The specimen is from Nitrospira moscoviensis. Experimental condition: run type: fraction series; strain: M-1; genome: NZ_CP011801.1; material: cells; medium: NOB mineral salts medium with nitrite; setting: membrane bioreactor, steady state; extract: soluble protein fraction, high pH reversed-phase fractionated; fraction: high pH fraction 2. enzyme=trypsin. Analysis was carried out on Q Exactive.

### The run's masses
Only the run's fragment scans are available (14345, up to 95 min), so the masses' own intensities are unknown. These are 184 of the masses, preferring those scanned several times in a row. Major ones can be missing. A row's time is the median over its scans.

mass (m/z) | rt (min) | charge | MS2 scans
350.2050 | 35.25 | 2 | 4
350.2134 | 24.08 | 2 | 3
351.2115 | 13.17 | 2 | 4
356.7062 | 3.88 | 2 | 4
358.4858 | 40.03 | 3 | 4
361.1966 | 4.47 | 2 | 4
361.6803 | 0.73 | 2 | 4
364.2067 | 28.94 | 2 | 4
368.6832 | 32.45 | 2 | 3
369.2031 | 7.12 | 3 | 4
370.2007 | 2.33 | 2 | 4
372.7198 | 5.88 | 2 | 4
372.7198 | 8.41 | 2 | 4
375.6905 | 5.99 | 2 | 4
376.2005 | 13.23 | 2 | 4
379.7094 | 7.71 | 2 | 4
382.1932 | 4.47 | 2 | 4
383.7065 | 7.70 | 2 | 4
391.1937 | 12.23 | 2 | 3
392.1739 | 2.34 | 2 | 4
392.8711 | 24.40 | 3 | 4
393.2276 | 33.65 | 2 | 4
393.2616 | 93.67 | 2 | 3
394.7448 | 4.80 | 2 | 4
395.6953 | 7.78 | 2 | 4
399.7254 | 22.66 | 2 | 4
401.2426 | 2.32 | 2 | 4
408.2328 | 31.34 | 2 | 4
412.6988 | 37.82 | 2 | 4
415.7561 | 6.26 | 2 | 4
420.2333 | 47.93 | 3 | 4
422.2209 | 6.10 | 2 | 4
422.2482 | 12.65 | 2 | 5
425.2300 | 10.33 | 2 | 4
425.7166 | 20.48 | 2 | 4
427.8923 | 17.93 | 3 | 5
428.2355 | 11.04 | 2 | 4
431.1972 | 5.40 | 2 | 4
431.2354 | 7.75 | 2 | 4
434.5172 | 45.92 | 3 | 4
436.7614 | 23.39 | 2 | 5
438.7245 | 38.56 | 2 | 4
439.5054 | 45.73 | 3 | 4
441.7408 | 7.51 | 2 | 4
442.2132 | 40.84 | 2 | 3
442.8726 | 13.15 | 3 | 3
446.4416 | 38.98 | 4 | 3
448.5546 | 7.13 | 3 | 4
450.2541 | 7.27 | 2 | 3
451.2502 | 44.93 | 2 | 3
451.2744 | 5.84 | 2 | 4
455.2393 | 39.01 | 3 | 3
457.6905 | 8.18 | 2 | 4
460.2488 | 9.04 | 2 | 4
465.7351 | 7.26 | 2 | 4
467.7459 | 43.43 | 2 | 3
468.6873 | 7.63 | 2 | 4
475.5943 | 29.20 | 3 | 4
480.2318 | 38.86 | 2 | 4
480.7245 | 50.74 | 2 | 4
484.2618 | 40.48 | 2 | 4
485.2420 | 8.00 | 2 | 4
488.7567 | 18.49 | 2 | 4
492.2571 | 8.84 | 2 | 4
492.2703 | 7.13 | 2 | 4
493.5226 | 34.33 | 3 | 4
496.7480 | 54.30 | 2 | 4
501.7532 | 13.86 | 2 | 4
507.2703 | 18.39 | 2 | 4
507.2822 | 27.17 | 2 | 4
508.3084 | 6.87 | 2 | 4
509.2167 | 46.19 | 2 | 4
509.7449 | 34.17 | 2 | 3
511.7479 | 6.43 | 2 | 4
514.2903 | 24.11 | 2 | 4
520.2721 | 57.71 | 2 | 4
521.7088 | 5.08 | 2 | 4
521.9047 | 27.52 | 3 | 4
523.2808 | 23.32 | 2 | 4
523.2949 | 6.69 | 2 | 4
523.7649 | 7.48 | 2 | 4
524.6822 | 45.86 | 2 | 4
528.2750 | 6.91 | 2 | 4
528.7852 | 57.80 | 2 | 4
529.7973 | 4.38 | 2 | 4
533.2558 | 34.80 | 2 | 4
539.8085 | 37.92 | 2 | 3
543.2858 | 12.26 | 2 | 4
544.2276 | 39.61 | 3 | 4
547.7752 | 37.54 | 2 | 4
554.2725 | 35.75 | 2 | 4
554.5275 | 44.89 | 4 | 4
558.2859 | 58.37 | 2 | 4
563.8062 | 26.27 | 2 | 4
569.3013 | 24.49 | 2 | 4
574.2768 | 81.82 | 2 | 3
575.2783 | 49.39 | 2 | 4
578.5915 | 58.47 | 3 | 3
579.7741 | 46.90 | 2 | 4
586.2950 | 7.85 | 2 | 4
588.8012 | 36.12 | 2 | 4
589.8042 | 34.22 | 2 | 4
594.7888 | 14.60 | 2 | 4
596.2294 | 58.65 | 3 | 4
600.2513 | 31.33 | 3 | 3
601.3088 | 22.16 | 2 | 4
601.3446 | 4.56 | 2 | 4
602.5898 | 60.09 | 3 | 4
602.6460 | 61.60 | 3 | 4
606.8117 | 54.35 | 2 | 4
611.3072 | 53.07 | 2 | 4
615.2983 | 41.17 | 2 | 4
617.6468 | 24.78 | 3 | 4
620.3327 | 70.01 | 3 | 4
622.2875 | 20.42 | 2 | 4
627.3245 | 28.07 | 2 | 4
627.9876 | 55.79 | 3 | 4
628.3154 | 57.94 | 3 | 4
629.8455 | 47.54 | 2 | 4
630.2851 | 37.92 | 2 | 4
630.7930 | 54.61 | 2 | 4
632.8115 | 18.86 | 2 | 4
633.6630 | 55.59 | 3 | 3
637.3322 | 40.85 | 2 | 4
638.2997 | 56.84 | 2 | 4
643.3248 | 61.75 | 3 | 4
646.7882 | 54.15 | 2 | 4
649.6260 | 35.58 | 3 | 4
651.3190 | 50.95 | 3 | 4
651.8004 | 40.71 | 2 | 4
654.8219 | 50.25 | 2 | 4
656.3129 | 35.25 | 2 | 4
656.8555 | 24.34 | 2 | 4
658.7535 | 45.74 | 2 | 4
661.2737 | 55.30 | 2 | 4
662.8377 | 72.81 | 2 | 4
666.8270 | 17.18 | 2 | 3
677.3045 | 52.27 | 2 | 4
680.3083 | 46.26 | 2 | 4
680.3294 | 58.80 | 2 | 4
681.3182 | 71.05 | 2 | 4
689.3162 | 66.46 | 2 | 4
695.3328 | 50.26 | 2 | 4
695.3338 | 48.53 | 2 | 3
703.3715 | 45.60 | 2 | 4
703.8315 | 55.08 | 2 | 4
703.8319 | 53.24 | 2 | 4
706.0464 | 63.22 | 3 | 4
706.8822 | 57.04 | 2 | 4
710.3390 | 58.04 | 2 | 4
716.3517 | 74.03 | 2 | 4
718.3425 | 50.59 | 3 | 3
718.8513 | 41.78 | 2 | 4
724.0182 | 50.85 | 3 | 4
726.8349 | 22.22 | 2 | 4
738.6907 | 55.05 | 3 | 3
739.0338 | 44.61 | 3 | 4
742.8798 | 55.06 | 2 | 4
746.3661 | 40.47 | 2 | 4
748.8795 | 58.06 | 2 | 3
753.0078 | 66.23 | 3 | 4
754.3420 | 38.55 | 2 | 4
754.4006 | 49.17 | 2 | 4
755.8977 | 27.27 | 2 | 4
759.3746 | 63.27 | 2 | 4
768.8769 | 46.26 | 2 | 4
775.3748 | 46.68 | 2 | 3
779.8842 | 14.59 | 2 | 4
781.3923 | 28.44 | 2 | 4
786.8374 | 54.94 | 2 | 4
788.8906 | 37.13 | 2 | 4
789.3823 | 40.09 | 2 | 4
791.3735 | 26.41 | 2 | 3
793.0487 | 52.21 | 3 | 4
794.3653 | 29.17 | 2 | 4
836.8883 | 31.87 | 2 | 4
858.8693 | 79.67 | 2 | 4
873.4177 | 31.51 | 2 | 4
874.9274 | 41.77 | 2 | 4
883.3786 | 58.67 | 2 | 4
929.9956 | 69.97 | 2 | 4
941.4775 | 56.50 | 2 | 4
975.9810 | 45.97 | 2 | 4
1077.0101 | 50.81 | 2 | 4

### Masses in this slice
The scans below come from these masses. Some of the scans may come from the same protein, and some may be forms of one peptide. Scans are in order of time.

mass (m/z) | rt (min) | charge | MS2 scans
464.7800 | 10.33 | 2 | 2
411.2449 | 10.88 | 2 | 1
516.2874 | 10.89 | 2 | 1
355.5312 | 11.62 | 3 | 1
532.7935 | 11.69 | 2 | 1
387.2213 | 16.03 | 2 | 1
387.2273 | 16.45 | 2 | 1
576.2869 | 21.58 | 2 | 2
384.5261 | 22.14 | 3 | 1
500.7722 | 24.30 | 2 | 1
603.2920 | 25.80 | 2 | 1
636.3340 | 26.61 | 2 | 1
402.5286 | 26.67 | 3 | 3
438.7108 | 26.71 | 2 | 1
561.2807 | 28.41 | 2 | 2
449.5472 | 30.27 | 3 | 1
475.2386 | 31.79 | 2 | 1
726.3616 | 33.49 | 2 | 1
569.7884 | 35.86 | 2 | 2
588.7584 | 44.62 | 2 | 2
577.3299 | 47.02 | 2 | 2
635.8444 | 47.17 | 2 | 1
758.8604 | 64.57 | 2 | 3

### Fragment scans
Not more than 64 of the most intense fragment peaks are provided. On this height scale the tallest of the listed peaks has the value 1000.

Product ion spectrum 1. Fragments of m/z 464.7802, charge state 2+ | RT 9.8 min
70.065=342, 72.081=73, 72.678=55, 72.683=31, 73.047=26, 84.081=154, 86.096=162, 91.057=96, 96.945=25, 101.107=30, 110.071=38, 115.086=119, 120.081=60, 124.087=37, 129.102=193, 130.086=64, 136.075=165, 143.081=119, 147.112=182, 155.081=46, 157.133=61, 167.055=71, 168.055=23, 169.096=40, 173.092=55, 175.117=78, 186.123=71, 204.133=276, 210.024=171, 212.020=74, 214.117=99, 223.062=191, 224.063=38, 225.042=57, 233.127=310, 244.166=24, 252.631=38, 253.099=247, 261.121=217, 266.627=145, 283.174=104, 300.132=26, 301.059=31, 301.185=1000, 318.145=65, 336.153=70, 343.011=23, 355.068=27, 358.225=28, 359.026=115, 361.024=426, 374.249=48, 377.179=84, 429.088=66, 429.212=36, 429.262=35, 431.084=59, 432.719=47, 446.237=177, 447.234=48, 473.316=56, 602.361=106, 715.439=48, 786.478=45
Shortlist:
  AAALEVAKR: almost certain
Source protein: Carbamoyl phosphate synthase large chain (carB, A0A0K2GFT3)
Fragment matches:
* 86.096 = immonium L/I
* 84.081 = immonium K-17
* 143.081 = b2
* 115.086 = a2
* 602.361 = y5
* 214.117 = b3
* 175.117 = y1
* 72.081 = immonium V
* 186.123 = a3
* 473.316 = y4
* 715.439 = y6
* 374.249 = y3
* 786.478 = y7
* 429.262 = y8^2
* 101.107 = immonium K
* 358.225 = y6^2

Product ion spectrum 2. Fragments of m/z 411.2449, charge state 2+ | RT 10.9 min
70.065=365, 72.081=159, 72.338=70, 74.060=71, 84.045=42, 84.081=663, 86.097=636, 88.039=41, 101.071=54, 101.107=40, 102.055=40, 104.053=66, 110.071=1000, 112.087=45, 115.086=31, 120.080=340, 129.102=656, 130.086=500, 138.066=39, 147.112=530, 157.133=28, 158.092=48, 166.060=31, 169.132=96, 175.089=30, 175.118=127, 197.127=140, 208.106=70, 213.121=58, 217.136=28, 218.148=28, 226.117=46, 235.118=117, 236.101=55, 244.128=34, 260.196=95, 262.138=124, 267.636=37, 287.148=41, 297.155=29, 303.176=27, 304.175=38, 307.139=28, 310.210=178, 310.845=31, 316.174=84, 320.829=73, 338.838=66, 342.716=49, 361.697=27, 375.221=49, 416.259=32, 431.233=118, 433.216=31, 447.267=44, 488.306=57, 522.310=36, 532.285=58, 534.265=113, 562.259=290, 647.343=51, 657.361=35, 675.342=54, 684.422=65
Shortlist:
  HPVLIDK: almost certain
Source protein: Carbamoyl phosphate synthase large chain (carB, A0A0K2GFT3)
Fragment matches:
* 110.071 = immonium H
* 84.081 = immonium K-17
* 129.102 = y1-18
* 86.097 = immonium L/I
* 147.112 = y1
* 130.086 = y1-17
* 70.065 = immonium P
* 310.210 = int. PVL
* 72.081 = immonium V
* 197.127 = int. PV
* 262.138 = y2
* 235.118 = b2
* 169.132 = int. PV-28
* 316.174 = b3-18
* 684.422 = y6
* 488.306 = y4
* 342.716 = y6^2
* 375.221 = y3
* 447.267 = b4
* 88.039 = immonium D
* 101.107 = immonium K
* 657.361 = b6-18
* 244.128 = y2-18

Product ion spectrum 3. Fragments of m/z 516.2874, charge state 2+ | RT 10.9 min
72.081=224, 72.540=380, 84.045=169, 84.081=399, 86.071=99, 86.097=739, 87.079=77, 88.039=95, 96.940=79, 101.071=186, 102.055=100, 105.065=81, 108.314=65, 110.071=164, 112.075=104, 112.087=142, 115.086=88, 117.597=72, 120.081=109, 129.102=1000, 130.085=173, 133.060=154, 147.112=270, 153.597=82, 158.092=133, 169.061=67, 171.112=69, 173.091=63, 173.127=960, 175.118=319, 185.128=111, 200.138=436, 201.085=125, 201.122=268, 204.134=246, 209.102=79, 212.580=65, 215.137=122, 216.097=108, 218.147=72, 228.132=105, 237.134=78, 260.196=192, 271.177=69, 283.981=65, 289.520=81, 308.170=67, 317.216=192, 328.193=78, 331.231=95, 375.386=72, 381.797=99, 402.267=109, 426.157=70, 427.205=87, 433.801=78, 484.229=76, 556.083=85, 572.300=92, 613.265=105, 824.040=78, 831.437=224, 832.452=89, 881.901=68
Shortlist:
  KAQELDSIK: less likely
Source protein: Putative ABC-type transport system, ATPase component (NITMOv2_4056, A0A0K2GHL6), if the peptide is right
Fragment matches:
* 129.102 = y1-18
* 86.097 = immonium L/I
* 200.138 = b2
* 84.081 = immonium K-17
* 147.112 = y1
* 260.196 = y2
* 101.071 = immonium Q
* 130.085 = y1-17
* 84.045 = immonium E-18
* 102.055 = immonium E
* 88.039 = immonium D
* 328.193 = b3

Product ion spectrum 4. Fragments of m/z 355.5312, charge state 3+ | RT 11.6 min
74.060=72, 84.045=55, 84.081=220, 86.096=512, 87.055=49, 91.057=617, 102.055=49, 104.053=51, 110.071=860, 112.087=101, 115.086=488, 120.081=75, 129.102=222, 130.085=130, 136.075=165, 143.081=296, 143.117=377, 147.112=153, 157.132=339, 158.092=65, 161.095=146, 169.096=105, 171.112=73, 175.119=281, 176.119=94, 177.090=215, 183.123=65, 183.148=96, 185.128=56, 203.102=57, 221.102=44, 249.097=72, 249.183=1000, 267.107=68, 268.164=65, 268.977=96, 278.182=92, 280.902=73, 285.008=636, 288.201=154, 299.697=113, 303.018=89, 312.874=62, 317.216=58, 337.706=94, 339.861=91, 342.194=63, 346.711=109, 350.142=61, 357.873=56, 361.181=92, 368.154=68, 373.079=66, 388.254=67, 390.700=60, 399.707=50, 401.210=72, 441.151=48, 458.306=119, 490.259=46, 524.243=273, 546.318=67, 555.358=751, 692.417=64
Shortlist:
  AATEHPAVLR: almost certain
Source protein: Putative Heavy metal efflux system, outer membrane lipoprotein (NITMOv2_2614, A0A0K2GEK0)
Fragment matches:
* 110.071 = immonium H
* 555.358 = y5
* 86.096 = immonium L/I
* 115.086 = a2
* 143.081 = b2
* 175.119 = y1
* 288.201 = y2
* 458.306 = y4
* 346.711 = y6^2
* 112.087 = immonium R-17
* 278.182 = y5^2
* 74.060 = immonium T
* 368.154 = int. TEH
* 158.092 = y1-17
* 268.164 = int. PAV
* 692.417 = y6
* 350.142 = int. TEH-18
* 84.045 = immonium E-18
* 102.055 = immonium E

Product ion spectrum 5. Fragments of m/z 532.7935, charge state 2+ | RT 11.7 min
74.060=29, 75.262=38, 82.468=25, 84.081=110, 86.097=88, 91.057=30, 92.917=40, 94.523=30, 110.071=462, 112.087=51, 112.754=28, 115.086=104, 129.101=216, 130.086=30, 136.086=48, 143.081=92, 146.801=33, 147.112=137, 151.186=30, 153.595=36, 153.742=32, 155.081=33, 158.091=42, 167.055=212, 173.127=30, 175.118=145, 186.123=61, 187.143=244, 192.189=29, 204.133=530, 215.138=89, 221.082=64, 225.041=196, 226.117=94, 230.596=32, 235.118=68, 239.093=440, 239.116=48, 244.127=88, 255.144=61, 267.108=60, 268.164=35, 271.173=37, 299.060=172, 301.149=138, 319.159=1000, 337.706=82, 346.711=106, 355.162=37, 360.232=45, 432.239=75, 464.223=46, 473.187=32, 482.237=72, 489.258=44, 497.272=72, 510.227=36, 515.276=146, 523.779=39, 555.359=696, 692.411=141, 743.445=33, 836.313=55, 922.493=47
The same neutral mass as scan 4, at another charge and at about the same time. The peaks in common include that scan's b2, y1, y5, y6 and y6^2.
Shortlist:
  AATEHPAVLR: almost certain
Source protein: Putative Heavy metal efflux system, outer membrane lipoprotein (NITMOv2_2614, A0A0K2GEK0)
Fragment matches:
* 555.359 = y5
* 110.071 = immonium H
* 175.118 = y1
* 692.411 = y6
* 346.711 = y6^2
* 115.086 = a2
* 226.117 = b3-18
* 143.081 = b2
* 86.097 = immonium L/I
* 244.127 = b3
* 497.272 = y9^2
* 112.087 = immonium R-17
* 922.493 = y8
* 158.091 = y1-17
* 523.779 = precursor-18^2
* 355.162 = b4-18
* 271.173 = y2-17
* 510.227 = b5
* 268.164 = int. PAV
* 74.060 = immonium T

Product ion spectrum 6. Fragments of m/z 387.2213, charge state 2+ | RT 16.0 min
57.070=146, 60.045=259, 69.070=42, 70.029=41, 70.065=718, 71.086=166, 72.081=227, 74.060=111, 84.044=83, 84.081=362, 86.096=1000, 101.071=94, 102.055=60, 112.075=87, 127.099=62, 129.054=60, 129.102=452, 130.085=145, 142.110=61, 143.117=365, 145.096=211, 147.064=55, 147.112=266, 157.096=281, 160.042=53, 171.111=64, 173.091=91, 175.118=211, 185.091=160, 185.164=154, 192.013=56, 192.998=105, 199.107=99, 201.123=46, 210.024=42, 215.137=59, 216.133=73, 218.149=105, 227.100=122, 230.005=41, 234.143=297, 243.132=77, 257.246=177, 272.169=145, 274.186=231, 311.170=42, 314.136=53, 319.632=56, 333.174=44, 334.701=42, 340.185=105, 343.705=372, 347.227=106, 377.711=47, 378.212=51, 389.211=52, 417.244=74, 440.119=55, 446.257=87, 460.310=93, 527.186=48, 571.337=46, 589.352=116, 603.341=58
Shortlist:
  SPELISK: almost certain
Source protein: Band 7 domain-containing protein (NITMOv2_1147, A0A0K2G9F0)
Fragment matches:
* 86.096 = immonium L/I
* 70.065 = immonium P
* 129.102 = y1-18
* 343.705 = y6^2
* 84.081 = immonium K-17
* 234.143 = y2
* 157.096 = a2
* 147.112 = y1
* 60.045 = a1
* 185.091 = b2
* 130.085 = y1-17
* 227.100 = int. PE
* 589.352 = y5
* 347.227 = y3
* 340.185 = int. PEL
* 199.107 = int. PE-28
* 460.310 = y4
* 84.044 = immonium E-18
* 243.132 = int. EL
* 216.133 = y2-18
* 102.055 = immonium E
* 215.137 = int. EL-28
* 314.136 = b3
* 378.212 = precursor-18^2
* 571.337 = y5-18
* 201.123 = int. IS
* 334.701 = y6-18^2

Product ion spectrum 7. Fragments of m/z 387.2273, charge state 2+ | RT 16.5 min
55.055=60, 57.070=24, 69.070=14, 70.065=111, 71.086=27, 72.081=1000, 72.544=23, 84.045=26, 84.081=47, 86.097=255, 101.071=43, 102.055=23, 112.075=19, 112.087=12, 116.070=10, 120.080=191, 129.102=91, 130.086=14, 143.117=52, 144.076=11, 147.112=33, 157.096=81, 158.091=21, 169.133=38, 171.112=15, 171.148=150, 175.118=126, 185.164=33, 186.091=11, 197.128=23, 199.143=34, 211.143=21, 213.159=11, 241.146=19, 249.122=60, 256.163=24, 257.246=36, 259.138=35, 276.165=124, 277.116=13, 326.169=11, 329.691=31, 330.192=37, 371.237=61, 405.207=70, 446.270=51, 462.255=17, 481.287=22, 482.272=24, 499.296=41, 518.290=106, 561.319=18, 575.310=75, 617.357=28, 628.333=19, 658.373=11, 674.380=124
Shortlist:
  VGVIETR: highly likely
Source protein: 6-carboxy-5,6,7,8-tetrahydropterin synthase (PTS, A0A0K2GHM0)
Fragment matches:
* 72.081 = immonium V
* 86.097 = immonium L/I
* 175.118 = y1
* 276.165 = y2
* 674.380 = y6
* 518.290 = y4
* 129.102 = a2
* 157.096 = b2
* 405.207 = y3
* 259.138 = y2-17
* 185.164 = int. VI-28
* 617.357 = y5
* 84.045 = immonium E-18
* 256.163 = b3
* 102.055 = immonium E
* 158.091 = y1-17
* 112.087 = immonium R-17
* 213.159 = int. VI

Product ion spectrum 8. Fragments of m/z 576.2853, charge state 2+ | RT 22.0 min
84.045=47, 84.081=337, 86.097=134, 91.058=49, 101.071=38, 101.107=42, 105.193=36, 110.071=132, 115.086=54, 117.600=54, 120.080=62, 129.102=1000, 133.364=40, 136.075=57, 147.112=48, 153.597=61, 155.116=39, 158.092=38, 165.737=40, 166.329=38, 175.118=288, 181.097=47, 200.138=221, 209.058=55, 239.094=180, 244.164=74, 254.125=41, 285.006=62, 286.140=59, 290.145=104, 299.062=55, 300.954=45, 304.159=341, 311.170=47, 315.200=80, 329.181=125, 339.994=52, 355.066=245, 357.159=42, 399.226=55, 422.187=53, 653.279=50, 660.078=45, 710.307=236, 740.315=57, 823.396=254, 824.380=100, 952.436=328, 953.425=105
Shortlist:
  AKELGFSDER: almost certain
Source protein: Carbamoyl phosphate synthase large chain (carB, A0A0K2GFT3)
Fragment matches:
* 304.159 = y2
* 84.081 = immonium K-17
* 952.436 = y8
* 175.118 = y1
* 823.396 = y7
* 710.307 = y6
* 200.138 = b2
* 86.097 = immonium L/I
* 329.181 = b3
* 120.080 = immonium F
* 653.279 = y5
* 84.045 = immonium E-18
* 311.170 = b3-18
* 101.107 = immonium K
* 158.092 = y1-17

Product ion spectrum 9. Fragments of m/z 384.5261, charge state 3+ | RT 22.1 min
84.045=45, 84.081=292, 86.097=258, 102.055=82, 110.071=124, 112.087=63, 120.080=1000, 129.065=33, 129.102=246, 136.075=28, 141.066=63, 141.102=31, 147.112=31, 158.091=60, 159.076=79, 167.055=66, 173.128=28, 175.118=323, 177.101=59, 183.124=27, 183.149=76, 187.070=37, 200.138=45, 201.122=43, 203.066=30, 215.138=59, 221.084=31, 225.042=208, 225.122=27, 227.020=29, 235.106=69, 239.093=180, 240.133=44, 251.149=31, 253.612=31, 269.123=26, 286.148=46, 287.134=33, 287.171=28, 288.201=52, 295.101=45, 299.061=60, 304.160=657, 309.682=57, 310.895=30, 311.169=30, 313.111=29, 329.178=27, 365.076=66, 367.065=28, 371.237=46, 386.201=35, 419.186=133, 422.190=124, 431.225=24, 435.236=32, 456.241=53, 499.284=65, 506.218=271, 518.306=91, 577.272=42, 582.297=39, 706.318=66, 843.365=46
Same neutral mass as scan 8, at another charge and at about the same time. Recurring here: that scan's b2, b3, y1 and y2.
Shortlist:
  AKELGFSDER: almost certain
Source protein: Carbamoyl phosphate synthase large chain (carB, A0A0K2GFT3)
Fragment matches:
* 120.080 = immonium F
* 304.160 = y2
* 175.118 = y1
* 84.081 = immonium K-17
* 506.218 = y4
* 86.097 = immonium L/I
* 419.186 = y3
* 102.055 = immonium E
* 235.106 = int. FS
* 499.284 = b5
* 112.087 = immonium R-17
* 158.091 = y1-17
* 286.148 = y2-18
* 200.138 = b2
* 84.045 = immonium E-18
* 287.134 = y2-17
* 253.612 = y4^2
* 203.066 = int. SD
* 311.169 = b3-18
* 329.178 = b3

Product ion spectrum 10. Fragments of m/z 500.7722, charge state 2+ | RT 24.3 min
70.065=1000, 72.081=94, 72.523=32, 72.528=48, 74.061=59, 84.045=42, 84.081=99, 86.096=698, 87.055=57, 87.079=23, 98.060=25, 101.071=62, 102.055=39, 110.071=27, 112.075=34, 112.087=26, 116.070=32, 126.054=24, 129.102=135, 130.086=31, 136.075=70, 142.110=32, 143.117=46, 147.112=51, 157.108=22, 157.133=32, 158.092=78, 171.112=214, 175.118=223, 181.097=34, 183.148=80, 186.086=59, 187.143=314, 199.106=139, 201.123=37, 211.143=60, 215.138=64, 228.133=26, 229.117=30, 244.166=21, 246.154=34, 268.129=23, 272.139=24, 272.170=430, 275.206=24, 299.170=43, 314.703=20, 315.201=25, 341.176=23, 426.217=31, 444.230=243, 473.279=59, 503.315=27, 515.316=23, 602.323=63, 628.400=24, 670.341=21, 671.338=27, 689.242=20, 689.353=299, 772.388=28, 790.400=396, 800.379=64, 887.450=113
Shortlist:
  IPTSENIAR: almost certain
Source protein: 6-carboxy-5,6,7,8-tetrahydropterin synthase (NITMOv2_4338, A0A0K2GIL9)
Fragment matches:
* 70.065 = immonium P
* 86.096 = immonium L/I
* 790.400 = y7
* 689.353 = y6
* 444.230 = y8^2
* 175.118 = y1
* 171.112 = int. PT-28
* 199.106 = int. PT
* 887.450 = y8
* 183.148 = a2
* 158.092 = y1-17
* 602.323 = y5
* 211.143 = b2
* 74.061 = immonium T
* 473.279 = y4
* 87.055 = immonium N
* 299.170 = int. NIA
* 84.045 = immonium E-18
* 102.055 = immonium E
* 181.097 = int. PT-18
* 246.154 = y2
* 772.388 = y7-18
* 671.338 = y6-18
* 228.133 = int. NI
* 112.087 = immonium R-17
* 157.108 = y1-18

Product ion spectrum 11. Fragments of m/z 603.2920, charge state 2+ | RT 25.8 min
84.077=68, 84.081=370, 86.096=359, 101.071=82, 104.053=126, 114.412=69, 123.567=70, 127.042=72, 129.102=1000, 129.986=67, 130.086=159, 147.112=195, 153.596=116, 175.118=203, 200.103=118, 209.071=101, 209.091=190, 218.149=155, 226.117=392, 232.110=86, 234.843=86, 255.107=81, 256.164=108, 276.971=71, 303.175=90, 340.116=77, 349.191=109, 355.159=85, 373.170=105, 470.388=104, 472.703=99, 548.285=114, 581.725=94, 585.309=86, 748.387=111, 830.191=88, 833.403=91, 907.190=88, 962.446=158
Shortlist:
  DKEGDIAQMAK: almost certain
Source protein: PepSY domain-containing protein (NITMOv2_3764, A0A0K2GGR9)
Fragment matches:
* 129.102 = y1-18
* 226.117 = b2-18
* 84.081 = immonium K-17
* 86.096 = immonium L/I
* 147.112 = y1
* 130.086 = y1-17
* 962.446 = y9
* 218.149 = y2
* 104.053 = immonium M
* 548.285 = y5
* 349.191 = y3
* 373.170 = b3
* 833.403 = y8
* 355.159 = b3-18
* 101.071 = immonium Q

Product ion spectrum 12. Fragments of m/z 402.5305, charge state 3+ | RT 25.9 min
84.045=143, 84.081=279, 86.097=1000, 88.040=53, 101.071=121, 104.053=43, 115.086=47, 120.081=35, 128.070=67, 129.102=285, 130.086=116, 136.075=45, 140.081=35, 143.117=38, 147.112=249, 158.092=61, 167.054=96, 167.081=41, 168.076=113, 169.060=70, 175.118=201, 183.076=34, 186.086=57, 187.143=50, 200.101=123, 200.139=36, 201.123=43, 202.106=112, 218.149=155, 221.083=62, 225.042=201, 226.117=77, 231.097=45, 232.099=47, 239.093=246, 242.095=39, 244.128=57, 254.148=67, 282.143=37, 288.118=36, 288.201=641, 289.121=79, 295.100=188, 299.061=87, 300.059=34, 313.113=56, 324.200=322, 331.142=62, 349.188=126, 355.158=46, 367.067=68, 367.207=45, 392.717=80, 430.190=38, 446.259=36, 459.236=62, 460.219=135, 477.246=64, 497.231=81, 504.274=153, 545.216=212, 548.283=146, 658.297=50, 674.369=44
The same neutral mass as scan 11, in a different charge state and at about the same time. The peaks in common include scan 11's y1, y2, y3 and y5.
Shortlist:
  DKEGDIAQMAK: almost certain
Source protein: PepSY domain-containing protein (NITMOv2_3764, A0A0K2GGR9)
Fragment matches:
* 86.097 = immonium L/I
* 129.102 = y1-18
* 84.081 = immonium K-17
* 147.112 = y1
* 545.216 = b5
* 218.149 = y2
* 548.283 = y5
* 84.045 = immonium E-18
* 460.219 = y4-17
* 349.188 = y3
* 101.071 = immonium Q
* 130.086 = y1-17
* 226.117 = b2-18
* 477.246 = y4
* 459.236 = y4-18
* 331.142 = int. AQM
* 244.128 = b2
* 88.040 = a1
* 658.297 = b6
* 355.158 = b3-18
* 104.053 = immonium M
* 201.123 = y2-17
* 430.190 = b4
* 200.139 = y2-18

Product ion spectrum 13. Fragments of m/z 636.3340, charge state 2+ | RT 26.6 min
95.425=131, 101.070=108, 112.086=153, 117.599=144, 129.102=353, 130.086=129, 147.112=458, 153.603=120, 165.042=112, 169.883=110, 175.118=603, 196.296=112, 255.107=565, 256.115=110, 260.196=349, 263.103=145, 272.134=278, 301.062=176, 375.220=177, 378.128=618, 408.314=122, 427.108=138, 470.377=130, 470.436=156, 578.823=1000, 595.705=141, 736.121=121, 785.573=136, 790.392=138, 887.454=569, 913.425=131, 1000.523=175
Against scan 10, the neutral mass is about 271.12 Da heavier. The peaks in common include that scan's y1, y7 and y8.
Shortlist:
  DRIPTSENIAR: highly likely
Source protein: 6-carboxy-5,6,7,8-tetrahydropterin synthase (NITMOv2_4338, A0A0K2GIL9)
Fragment matches:
* 578.823 = y10^2
* 175.118 = y1
* 887.454 = y8
* 255.107 = b2-17
* 272.134 = b2
* 1000.523 = y9
* 112.086 = immonium R-17
* 790.392 = y7
* 913.425 = b8

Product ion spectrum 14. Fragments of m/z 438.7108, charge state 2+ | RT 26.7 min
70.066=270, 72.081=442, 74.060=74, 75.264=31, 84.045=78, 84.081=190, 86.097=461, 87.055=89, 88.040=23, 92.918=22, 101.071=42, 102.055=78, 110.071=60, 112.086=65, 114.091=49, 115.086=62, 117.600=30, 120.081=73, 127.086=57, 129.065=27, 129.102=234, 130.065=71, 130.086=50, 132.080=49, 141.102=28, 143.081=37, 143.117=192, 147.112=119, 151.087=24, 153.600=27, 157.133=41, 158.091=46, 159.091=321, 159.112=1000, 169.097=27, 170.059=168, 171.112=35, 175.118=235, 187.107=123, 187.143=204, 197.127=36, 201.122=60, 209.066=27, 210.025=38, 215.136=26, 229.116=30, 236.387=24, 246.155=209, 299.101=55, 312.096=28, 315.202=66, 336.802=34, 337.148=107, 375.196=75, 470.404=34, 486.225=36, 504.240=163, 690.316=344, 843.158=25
Shortlist:
  SVWEEAR: almost certain
Source protein: 4-hydroxy-3-methylbut-2-enyl diphosphate reductase (ispH, A0A0K2G964)
Fragment matches:
* 159.112 = a2
* 72.081 = immonium V
* 690.316 = y5
* 159.091 = immonium W
* 175.118 = y1
* 246.155 = y2
* 504.240 = y4
* 187.107 = b2
* 337.148 = y5-17^2
* 84.045 = immonium E-18
* 102.055 = immonium E
* 375.196 = y3
* 112.086 = immonium R-17
* 158.091 = y1-17
* 486.225 = y4-18
* 169.097 = b2-18

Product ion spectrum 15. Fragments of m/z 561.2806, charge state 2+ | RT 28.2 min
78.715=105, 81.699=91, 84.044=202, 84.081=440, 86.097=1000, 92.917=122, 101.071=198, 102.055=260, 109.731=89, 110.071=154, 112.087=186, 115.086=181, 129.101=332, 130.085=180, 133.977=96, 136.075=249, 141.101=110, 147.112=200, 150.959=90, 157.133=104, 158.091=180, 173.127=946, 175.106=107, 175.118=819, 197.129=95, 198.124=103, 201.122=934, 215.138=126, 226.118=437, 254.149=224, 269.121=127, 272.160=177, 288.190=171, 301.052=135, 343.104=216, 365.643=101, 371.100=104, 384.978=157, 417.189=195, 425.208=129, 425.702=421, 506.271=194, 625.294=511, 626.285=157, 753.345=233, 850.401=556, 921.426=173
Shortlist:
  SLAPQAESYR: almost certain
Source protein: SxtJ (NITMOv2_0345, A0A0K2G748)
Fragment matches:
* 86.097 = immonium L/I
* 173.127 = a2
* 201.122 = b2
* 175.118 = y1
* 850.401 = y7
* 625.294 = y5
* 226.118 = int. PQ
* 425.702 = y7^2
* 102.055 = immonium E
* 136.075 = immonium Y
* 753.345 = y6
* 254.149 = b3-18
* 84.044 = immonium E-18
* 101.071 = immonium Q
* 417.189 = y7-17^2
* 112.087 = immonium R-17
* 158.091 = y1-17
* 272.160 = b3
* 921.426 = y8
* 425.208 = y3
* 198.124 = int. PQ-28

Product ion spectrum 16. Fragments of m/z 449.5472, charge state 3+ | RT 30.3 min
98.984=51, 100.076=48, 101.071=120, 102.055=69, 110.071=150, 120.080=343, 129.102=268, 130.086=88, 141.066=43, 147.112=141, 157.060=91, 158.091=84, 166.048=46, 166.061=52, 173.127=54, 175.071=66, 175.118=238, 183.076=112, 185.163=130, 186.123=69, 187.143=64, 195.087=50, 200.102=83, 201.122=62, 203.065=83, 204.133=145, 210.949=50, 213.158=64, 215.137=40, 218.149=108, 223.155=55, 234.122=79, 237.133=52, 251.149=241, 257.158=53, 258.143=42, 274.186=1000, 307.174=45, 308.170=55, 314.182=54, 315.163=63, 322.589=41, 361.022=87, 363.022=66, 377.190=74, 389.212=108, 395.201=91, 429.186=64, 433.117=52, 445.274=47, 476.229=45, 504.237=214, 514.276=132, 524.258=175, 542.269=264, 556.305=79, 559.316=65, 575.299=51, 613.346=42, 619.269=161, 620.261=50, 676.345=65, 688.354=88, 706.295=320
Shortlist:
  LHGSFVSDDDVR: almost certain
Source protein: DNA translocase FtsK 2 (ftsK, A0A0K2G7I9)
Fragment matches:
* 274.186 = y2
* 120.080 = immonium F
* 706.295 = y6
* 542.269 = b5
* 251.149 = b2
* 175.118 = y1
* 504.237 = y4
* 524.258 = b5-18
* 619.269 = y5
* 110.071 = immonium H
* 514.276 = a5
* 389.212 = y3
* 395.201 = b4
* 158.091 = y1-17
* 203.065 = int. SD
* 377.190 = b4-18
* 175.071 = int. SD-28
* 429.186 = int. HGSF
* 223.155 = a2
* 308.170 = b3
* 257.158 = y2-17
* 433.117 = int. SDDD
* 195.087 = int. HG

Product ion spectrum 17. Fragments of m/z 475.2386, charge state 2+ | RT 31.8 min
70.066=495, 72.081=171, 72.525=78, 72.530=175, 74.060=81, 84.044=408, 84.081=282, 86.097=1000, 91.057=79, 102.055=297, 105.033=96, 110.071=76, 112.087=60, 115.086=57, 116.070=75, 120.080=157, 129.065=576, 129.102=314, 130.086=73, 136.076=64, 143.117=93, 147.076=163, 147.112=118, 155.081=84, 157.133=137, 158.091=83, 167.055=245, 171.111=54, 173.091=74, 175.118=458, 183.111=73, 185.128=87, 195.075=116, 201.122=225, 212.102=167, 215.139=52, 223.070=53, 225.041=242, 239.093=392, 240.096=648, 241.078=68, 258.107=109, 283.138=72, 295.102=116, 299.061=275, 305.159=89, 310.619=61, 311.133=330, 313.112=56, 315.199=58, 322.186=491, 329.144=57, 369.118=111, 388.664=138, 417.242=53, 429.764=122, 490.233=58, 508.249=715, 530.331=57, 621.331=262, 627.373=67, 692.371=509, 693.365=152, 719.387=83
Shortlist:
  EQALGEFR: almost certain
Source protein: Cell division protein FtsX (NITMOv2_3560, A0A0K2GH69)
Fragment matches:
* 86.097 = immonium L/I
* 508.249 = y4
* 240.096 = b2-18
* 692.371 = y6
* 322.186 = y2
* 175.118 = y1
* 84.044 = immonium E-18
* 311.133 = b3-18
* 102.055 = a1
* 621.331 = y5
* 120.080 = immonium F
* 157.133 = int. AL-28
* 258.107 = b2
* 143.117 = int. LG-28
* 305.159 = y2-17
* 185.128 = int. AL
* 158.091 = y1-17
* 241.078 = b2-17
* 112.087 = immonium R-17
* 490.233 = y4-18
* 329.144 = b3
* 171.111 = int. LG

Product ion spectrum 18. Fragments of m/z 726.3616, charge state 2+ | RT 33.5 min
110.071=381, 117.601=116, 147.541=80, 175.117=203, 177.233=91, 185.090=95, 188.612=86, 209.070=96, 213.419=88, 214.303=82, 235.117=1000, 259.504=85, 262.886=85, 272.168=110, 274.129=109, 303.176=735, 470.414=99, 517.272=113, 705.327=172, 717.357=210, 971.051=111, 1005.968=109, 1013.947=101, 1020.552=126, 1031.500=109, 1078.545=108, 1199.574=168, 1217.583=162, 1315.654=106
Shortlist:
  HPSVASAEGVVDQR: highly likely
Source protein: Putative Heavy metal efflux system, outer membrane lipoprotein (NITMOv2_2614, A0A0K2GEK0)
Fragment matches:
* 235.117 = b2
* 303.176 = y2
* 110.071 = immonium H
* 717.357 = precursor-18^2
* 175.117 = y1
* 1199.574 = y12-18
* 517.272 = y4
* 1031.500 = y10
* 185.090 = int. PS

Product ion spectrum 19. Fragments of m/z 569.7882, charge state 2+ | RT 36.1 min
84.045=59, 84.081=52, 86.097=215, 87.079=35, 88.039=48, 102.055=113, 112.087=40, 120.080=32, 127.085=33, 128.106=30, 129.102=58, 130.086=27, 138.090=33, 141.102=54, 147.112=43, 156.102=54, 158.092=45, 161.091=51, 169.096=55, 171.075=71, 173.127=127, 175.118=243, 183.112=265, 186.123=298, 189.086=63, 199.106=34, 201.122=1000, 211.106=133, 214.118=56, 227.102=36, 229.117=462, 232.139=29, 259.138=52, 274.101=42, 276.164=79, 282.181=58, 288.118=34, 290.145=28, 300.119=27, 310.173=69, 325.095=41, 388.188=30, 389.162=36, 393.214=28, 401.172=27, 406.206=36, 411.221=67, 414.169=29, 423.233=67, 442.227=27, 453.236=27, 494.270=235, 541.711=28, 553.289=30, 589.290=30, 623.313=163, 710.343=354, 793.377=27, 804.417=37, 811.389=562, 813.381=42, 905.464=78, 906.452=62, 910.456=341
Shortlist:
  EVVTSEAFTR: almost certain
Source protein: DNA translocase FtsK 2 (ftsK, A0A0K2G7I9)
Fragment matches:
* 201.122 = a2
* 811.389 = y7
* 229.117 = b2
* 710.343 = y6
* 910.456 = y8
* 175.118 = y1
* 494.270 = y4
* 623.313 = y5
* 211.106 = b2-18
* 102.055 = a1
* 276.164 = y2
* 171.075 = int. TS-18
* 310.173 = b3-18
* 423.233 = y3
* 411.221 = b4-18
* 189.086 = int. TS
* 84.045 = immonium E-18
* 259.138 = y2-17
* 161.091 = int. TS-28
* 158.092 = y1-17
* 112.087 = immonium R-17
* 389.162 = int. TSEA
* 288.118 = int. SEA
* 120.080 = immonium F
* 793.377 = y7-18

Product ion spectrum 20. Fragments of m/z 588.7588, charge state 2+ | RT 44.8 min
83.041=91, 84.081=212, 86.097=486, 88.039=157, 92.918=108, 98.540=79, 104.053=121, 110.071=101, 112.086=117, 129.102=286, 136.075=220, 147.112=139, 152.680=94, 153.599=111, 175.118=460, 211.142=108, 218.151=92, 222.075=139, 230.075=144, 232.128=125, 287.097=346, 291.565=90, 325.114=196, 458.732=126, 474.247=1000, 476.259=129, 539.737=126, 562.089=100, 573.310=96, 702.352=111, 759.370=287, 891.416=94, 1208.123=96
Shortlist:
  DNGMGIDPAMR: almost certain
Source protein: histidine kinase (NITMOv2_4540, A0A0K2GJ87)
Fragment matches:
* 474.247 = y4
* 86.097 = immonium L/I
* 175.118 = y1
* 287.097 = b3
* 759.370 = y7
* 88.039 = a1
* 230.075 = b2
* 104.053 = immonium M
* 112.086 = immonium R-17
* 702.352 = y6

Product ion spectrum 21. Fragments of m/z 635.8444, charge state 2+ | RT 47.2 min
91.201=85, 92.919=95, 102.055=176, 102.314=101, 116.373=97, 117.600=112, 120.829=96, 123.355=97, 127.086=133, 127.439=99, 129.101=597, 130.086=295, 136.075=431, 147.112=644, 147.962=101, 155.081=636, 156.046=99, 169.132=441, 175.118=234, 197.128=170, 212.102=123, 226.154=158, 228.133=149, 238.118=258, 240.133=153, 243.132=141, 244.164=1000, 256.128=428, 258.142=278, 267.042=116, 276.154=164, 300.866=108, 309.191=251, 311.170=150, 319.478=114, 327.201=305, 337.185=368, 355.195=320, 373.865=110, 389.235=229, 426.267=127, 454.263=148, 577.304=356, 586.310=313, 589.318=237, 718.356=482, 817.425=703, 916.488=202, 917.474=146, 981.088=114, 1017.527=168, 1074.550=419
Shortlist:
  VPGTVVEAELEK: almost certain
Source protein: PepSY domain-containing protein (NITMOv2_3764, A0A0K2GGR9)
Fragment matches:
* 817.425 = y7
* 147.112 = y1
* 155.081 = int. PG
* 129.101 = y1-18
* 718.356 = y6
* 169.132 = a2
* 256.128 = int. PGT
* 1074.550 = y10
* 337.185 = b4-18
* 577.304 = y11-18^2
* 355.195 = b4
* 586.310 = y11^2
* 327.201 = a4
* 130.086 = y1-17
* 258.142 = y2-18
* 238.118 = int. PGT-18
* 589.318 = y5
* 389.235 = y3
* 916.488 = y8
* 102.055 = immonium E
* 197.128 = b2
* 276.154 = y2
* 226.154 = a3
* 454.263 = b5
* 243.132 = int. EL
* 127.086 = int. PG-28
* 426.267 = a5

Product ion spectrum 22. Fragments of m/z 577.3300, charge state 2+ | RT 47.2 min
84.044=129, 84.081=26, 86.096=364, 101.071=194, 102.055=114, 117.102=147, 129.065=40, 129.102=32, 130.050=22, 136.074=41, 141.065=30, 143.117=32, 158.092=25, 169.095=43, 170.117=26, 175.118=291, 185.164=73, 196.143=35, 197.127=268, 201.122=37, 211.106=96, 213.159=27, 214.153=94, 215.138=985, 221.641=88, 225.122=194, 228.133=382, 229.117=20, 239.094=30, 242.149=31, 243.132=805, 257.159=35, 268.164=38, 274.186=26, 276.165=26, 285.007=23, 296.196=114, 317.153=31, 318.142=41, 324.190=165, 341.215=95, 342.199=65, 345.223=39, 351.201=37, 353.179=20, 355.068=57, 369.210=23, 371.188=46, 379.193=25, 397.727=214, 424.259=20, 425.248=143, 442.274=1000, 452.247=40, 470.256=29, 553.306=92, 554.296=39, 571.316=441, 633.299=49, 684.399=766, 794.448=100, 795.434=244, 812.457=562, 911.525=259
Shortlist:
  ELVQIEPAVR: almost certain
Source protein: 4-hydroxy-3-methylbut-2-enyl diphosphate reductase (ispH, A0A0K2G964)
Fragment matches:
* 442.274 = y4
* 215.138 = a2
* 243.132 = b2
* 684.399 = y6
* 812.457 = y7
* 571.316 = y5
* 228.133 = int. VQ
* 86.096 = immonium L/I
* 175.118 = y1
* 911.525 = y8
* 795.434 = y7-17
* 397.727 = y7-18^2
* 101.071 = immonium Q
* 225.122 = b2-18
* 324.190 = b3-18
* 425.248 = y4-17
* 84.044 = immonium E-18
* 102.055 = a1
* 794.448 = y7-18
* 341.215 = int. LVQ
* 214.153 = int. QI-28
* 553.306 = y5-18
* 185.164 = int. LV-28
* 342.199 = b3
* 371.188 = int. QIE
* 169.095 = int. PA
* 452.247 = b4-18
* 345.223 = y3
* 268.164 = int. PAV
* 257.159 = y2-17
* 242.149 = int. QI
* 470.256 = b4
* 213.159 = int. LV
* 274.186 = y2
* 158.092 = y1-17
* 353.179 = int. QIE-18

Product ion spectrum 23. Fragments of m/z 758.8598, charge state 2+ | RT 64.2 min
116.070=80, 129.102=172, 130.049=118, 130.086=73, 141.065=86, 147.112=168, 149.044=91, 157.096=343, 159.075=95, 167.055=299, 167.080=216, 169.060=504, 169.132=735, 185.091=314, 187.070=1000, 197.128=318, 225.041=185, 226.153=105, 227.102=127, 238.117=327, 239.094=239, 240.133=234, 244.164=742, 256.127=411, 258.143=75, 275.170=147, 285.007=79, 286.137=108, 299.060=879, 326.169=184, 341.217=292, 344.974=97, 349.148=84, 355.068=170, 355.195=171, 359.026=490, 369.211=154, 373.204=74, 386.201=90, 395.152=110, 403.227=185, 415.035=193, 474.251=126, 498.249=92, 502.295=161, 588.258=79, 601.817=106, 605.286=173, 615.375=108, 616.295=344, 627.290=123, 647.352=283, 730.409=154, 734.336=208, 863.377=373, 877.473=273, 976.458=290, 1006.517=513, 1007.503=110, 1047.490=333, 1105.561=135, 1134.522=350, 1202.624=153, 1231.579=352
Shortlist:
  EGVPSAIEEMTEPK: almost certain
Source protein: NAD-dependent aldehyde dehydrogenase (NITMOv2_4299, A0A0K2GIB6)
Fragment matches:
* 187.070 = b2
* 244.164 = y2
* 169.060 = b2-18
* 256.127 = int. PSA
* 863.377 = y7
* 1231.579 = y11
* 1134.522 = y10
* 616.295 = y11^2
* 1047.490 = y9
* 238.117 = int. PSA-18
* 976.458 = y8
* 734.336 = y6
* 605.286 = y5
* 129.102 = y1-18
* 355.195 = y3-18
* 147.112 = y1
* 369.211 = int. PSAI
* 474.251 = y4
* 627.290 = int. PSAIEE
* 286.137 = b3
* 226.153 = y2-18
* 159.075 = a2
* 498.249 = int. PSAIE
* 588.258 = y5-17
* 258.143 = a3
* 373.204 = y3
* 130.086 = y1-17
Another precursor seems to contribute: EGEPVEFDIVQGAK, 2+, precursor 759.37. Ions: y3 275.170, y4 403.227, y5 502.295, y6 615.375, y8 877.473, y9 1006.517, y11 1202.624

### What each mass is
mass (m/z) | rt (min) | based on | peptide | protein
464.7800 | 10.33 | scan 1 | AAALEVAKR | carB
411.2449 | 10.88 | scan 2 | HPVLIDK | carB
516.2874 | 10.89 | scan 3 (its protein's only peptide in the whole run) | KAQELDSIK (only a guess) | Putative ABC-type transport system, ATPase component (A0A0K2GHL6), if the peptide is right (rests on one peptide)
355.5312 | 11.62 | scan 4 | AATEHPAVLR | Putative Heavy metal efflux system, outer membrane lipoprotein (A0A0K2GEK0)
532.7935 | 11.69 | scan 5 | AATEHPAVLR | Putative Heavy metal efflux system, outer membrane lipoprotein (A0A0K2GEK0)
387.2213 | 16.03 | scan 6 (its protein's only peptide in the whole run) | SPELISK | Band 7 domain-containing protein (A0A0K2G9F0) (rests on one peptide)
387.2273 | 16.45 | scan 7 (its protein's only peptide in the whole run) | VGVIETR | PTS (rests on one peptide)
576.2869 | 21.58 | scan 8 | AKELGFSDER | carB
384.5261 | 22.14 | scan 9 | AKELGFSDER | carB
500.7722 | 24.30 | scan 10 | IPTSENIAR | 6-carboxy-5,6,7,8-tetrahydropterin synthase (A0A0K2GIL9)
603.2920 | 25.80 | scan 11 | DKEGDIAQMAK | PepSY domain-containing protein (A0A0K2GGR9)
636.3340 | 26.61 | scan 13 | DRIPTSENIAR | 6-carboxy-5,6,7,8-tetrahydropterin synthase (A0A0K2GIL9)
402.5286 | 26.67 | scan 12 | DKEGDIAQMAK | PepSY domain-containing protein (A0A0K2GGR9)
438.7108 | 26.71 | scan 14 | SVWEEAR | ispH
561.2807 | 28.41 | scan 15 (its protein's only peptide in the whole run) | SLAPQAESYR | SxtJ (A0A0K2G748) (rests on one peptide)
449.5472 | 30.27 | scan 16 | LHGSFVSDDDVR | ftsK
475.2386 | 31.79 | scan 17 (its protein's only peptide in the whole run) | EQALGEFR | Cell division protein FtsX (A0A0K2GH69) (rests on one peptide)
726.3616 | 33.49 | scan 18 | HPSVASAEGVVDQR | Putative Heavy metal efflux system, outer membrane lipoprotein (A0A0K2GEK0)
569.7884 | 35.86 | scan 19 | EVVTSEAFTR | ftsK
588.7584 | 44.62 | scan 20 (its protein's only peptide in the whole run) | DNGMGIDPAMR | histidine kinase (A0A0K2GJ87) (rests on one peptide)
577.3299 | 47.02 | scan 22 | ELVQIEPAVR | ispH
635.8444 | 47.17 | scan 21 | VPGTVVEAELEK | PepSY domain-containing protein (A0A0K2GGR9)
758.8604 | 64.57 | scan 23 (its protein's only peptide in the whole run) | EGVPSAIEEMTEPK | NAD-dependent aldehyde dehydrogenase (A0A0K2GIB6) (rests on one peptide)

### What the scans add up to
- Scans 1, 2, 8 and 9: 3 peptides of Carbamoyl phosphate synthase large chain (carB, A0A0K2GFT3). These scans cover residues 502-511, 758-764 and 965-973 of its 1084 residues.
- Scans 4, 5 and 18: 2 peptides of Putative Heavy metal efflux system, outer membrane lipoprotein (NITMOv2_2614, A0A0K2GEK0). These scans cover residues 45-58 and 253-262 of its 425 residues.
- Scans 10 and 13: 2 peptides of 6-carboxy-5,6,7,8-tetrahydropterin synthase (NITMOv2_4338, A0A0K2GIL9). These scans cover residues 93-103 of its 250 residues.
- Scans 11, 12 and 21: 2 peptides of PepSY domain-containing protein (NITMOv2_3764, A0A0K2GGR9). These scans cover residues 29-39 and 56-67 of its 117 residues.
- Scans 14 and 22: 2 peptides of 4-hydroxy-3-methylbut-2-enyl diphosphate reductase (ispH, A0A0K2G964). These scans cover residues 79-85 and 304-313 of its 313 residues.
- Scans 16 and 19: 2 peptides of DNA translocase FtsK 2 (ftsK, A0A0K2G7I9). These scans cover residues 407-416 and 697-708 of its 809 residues.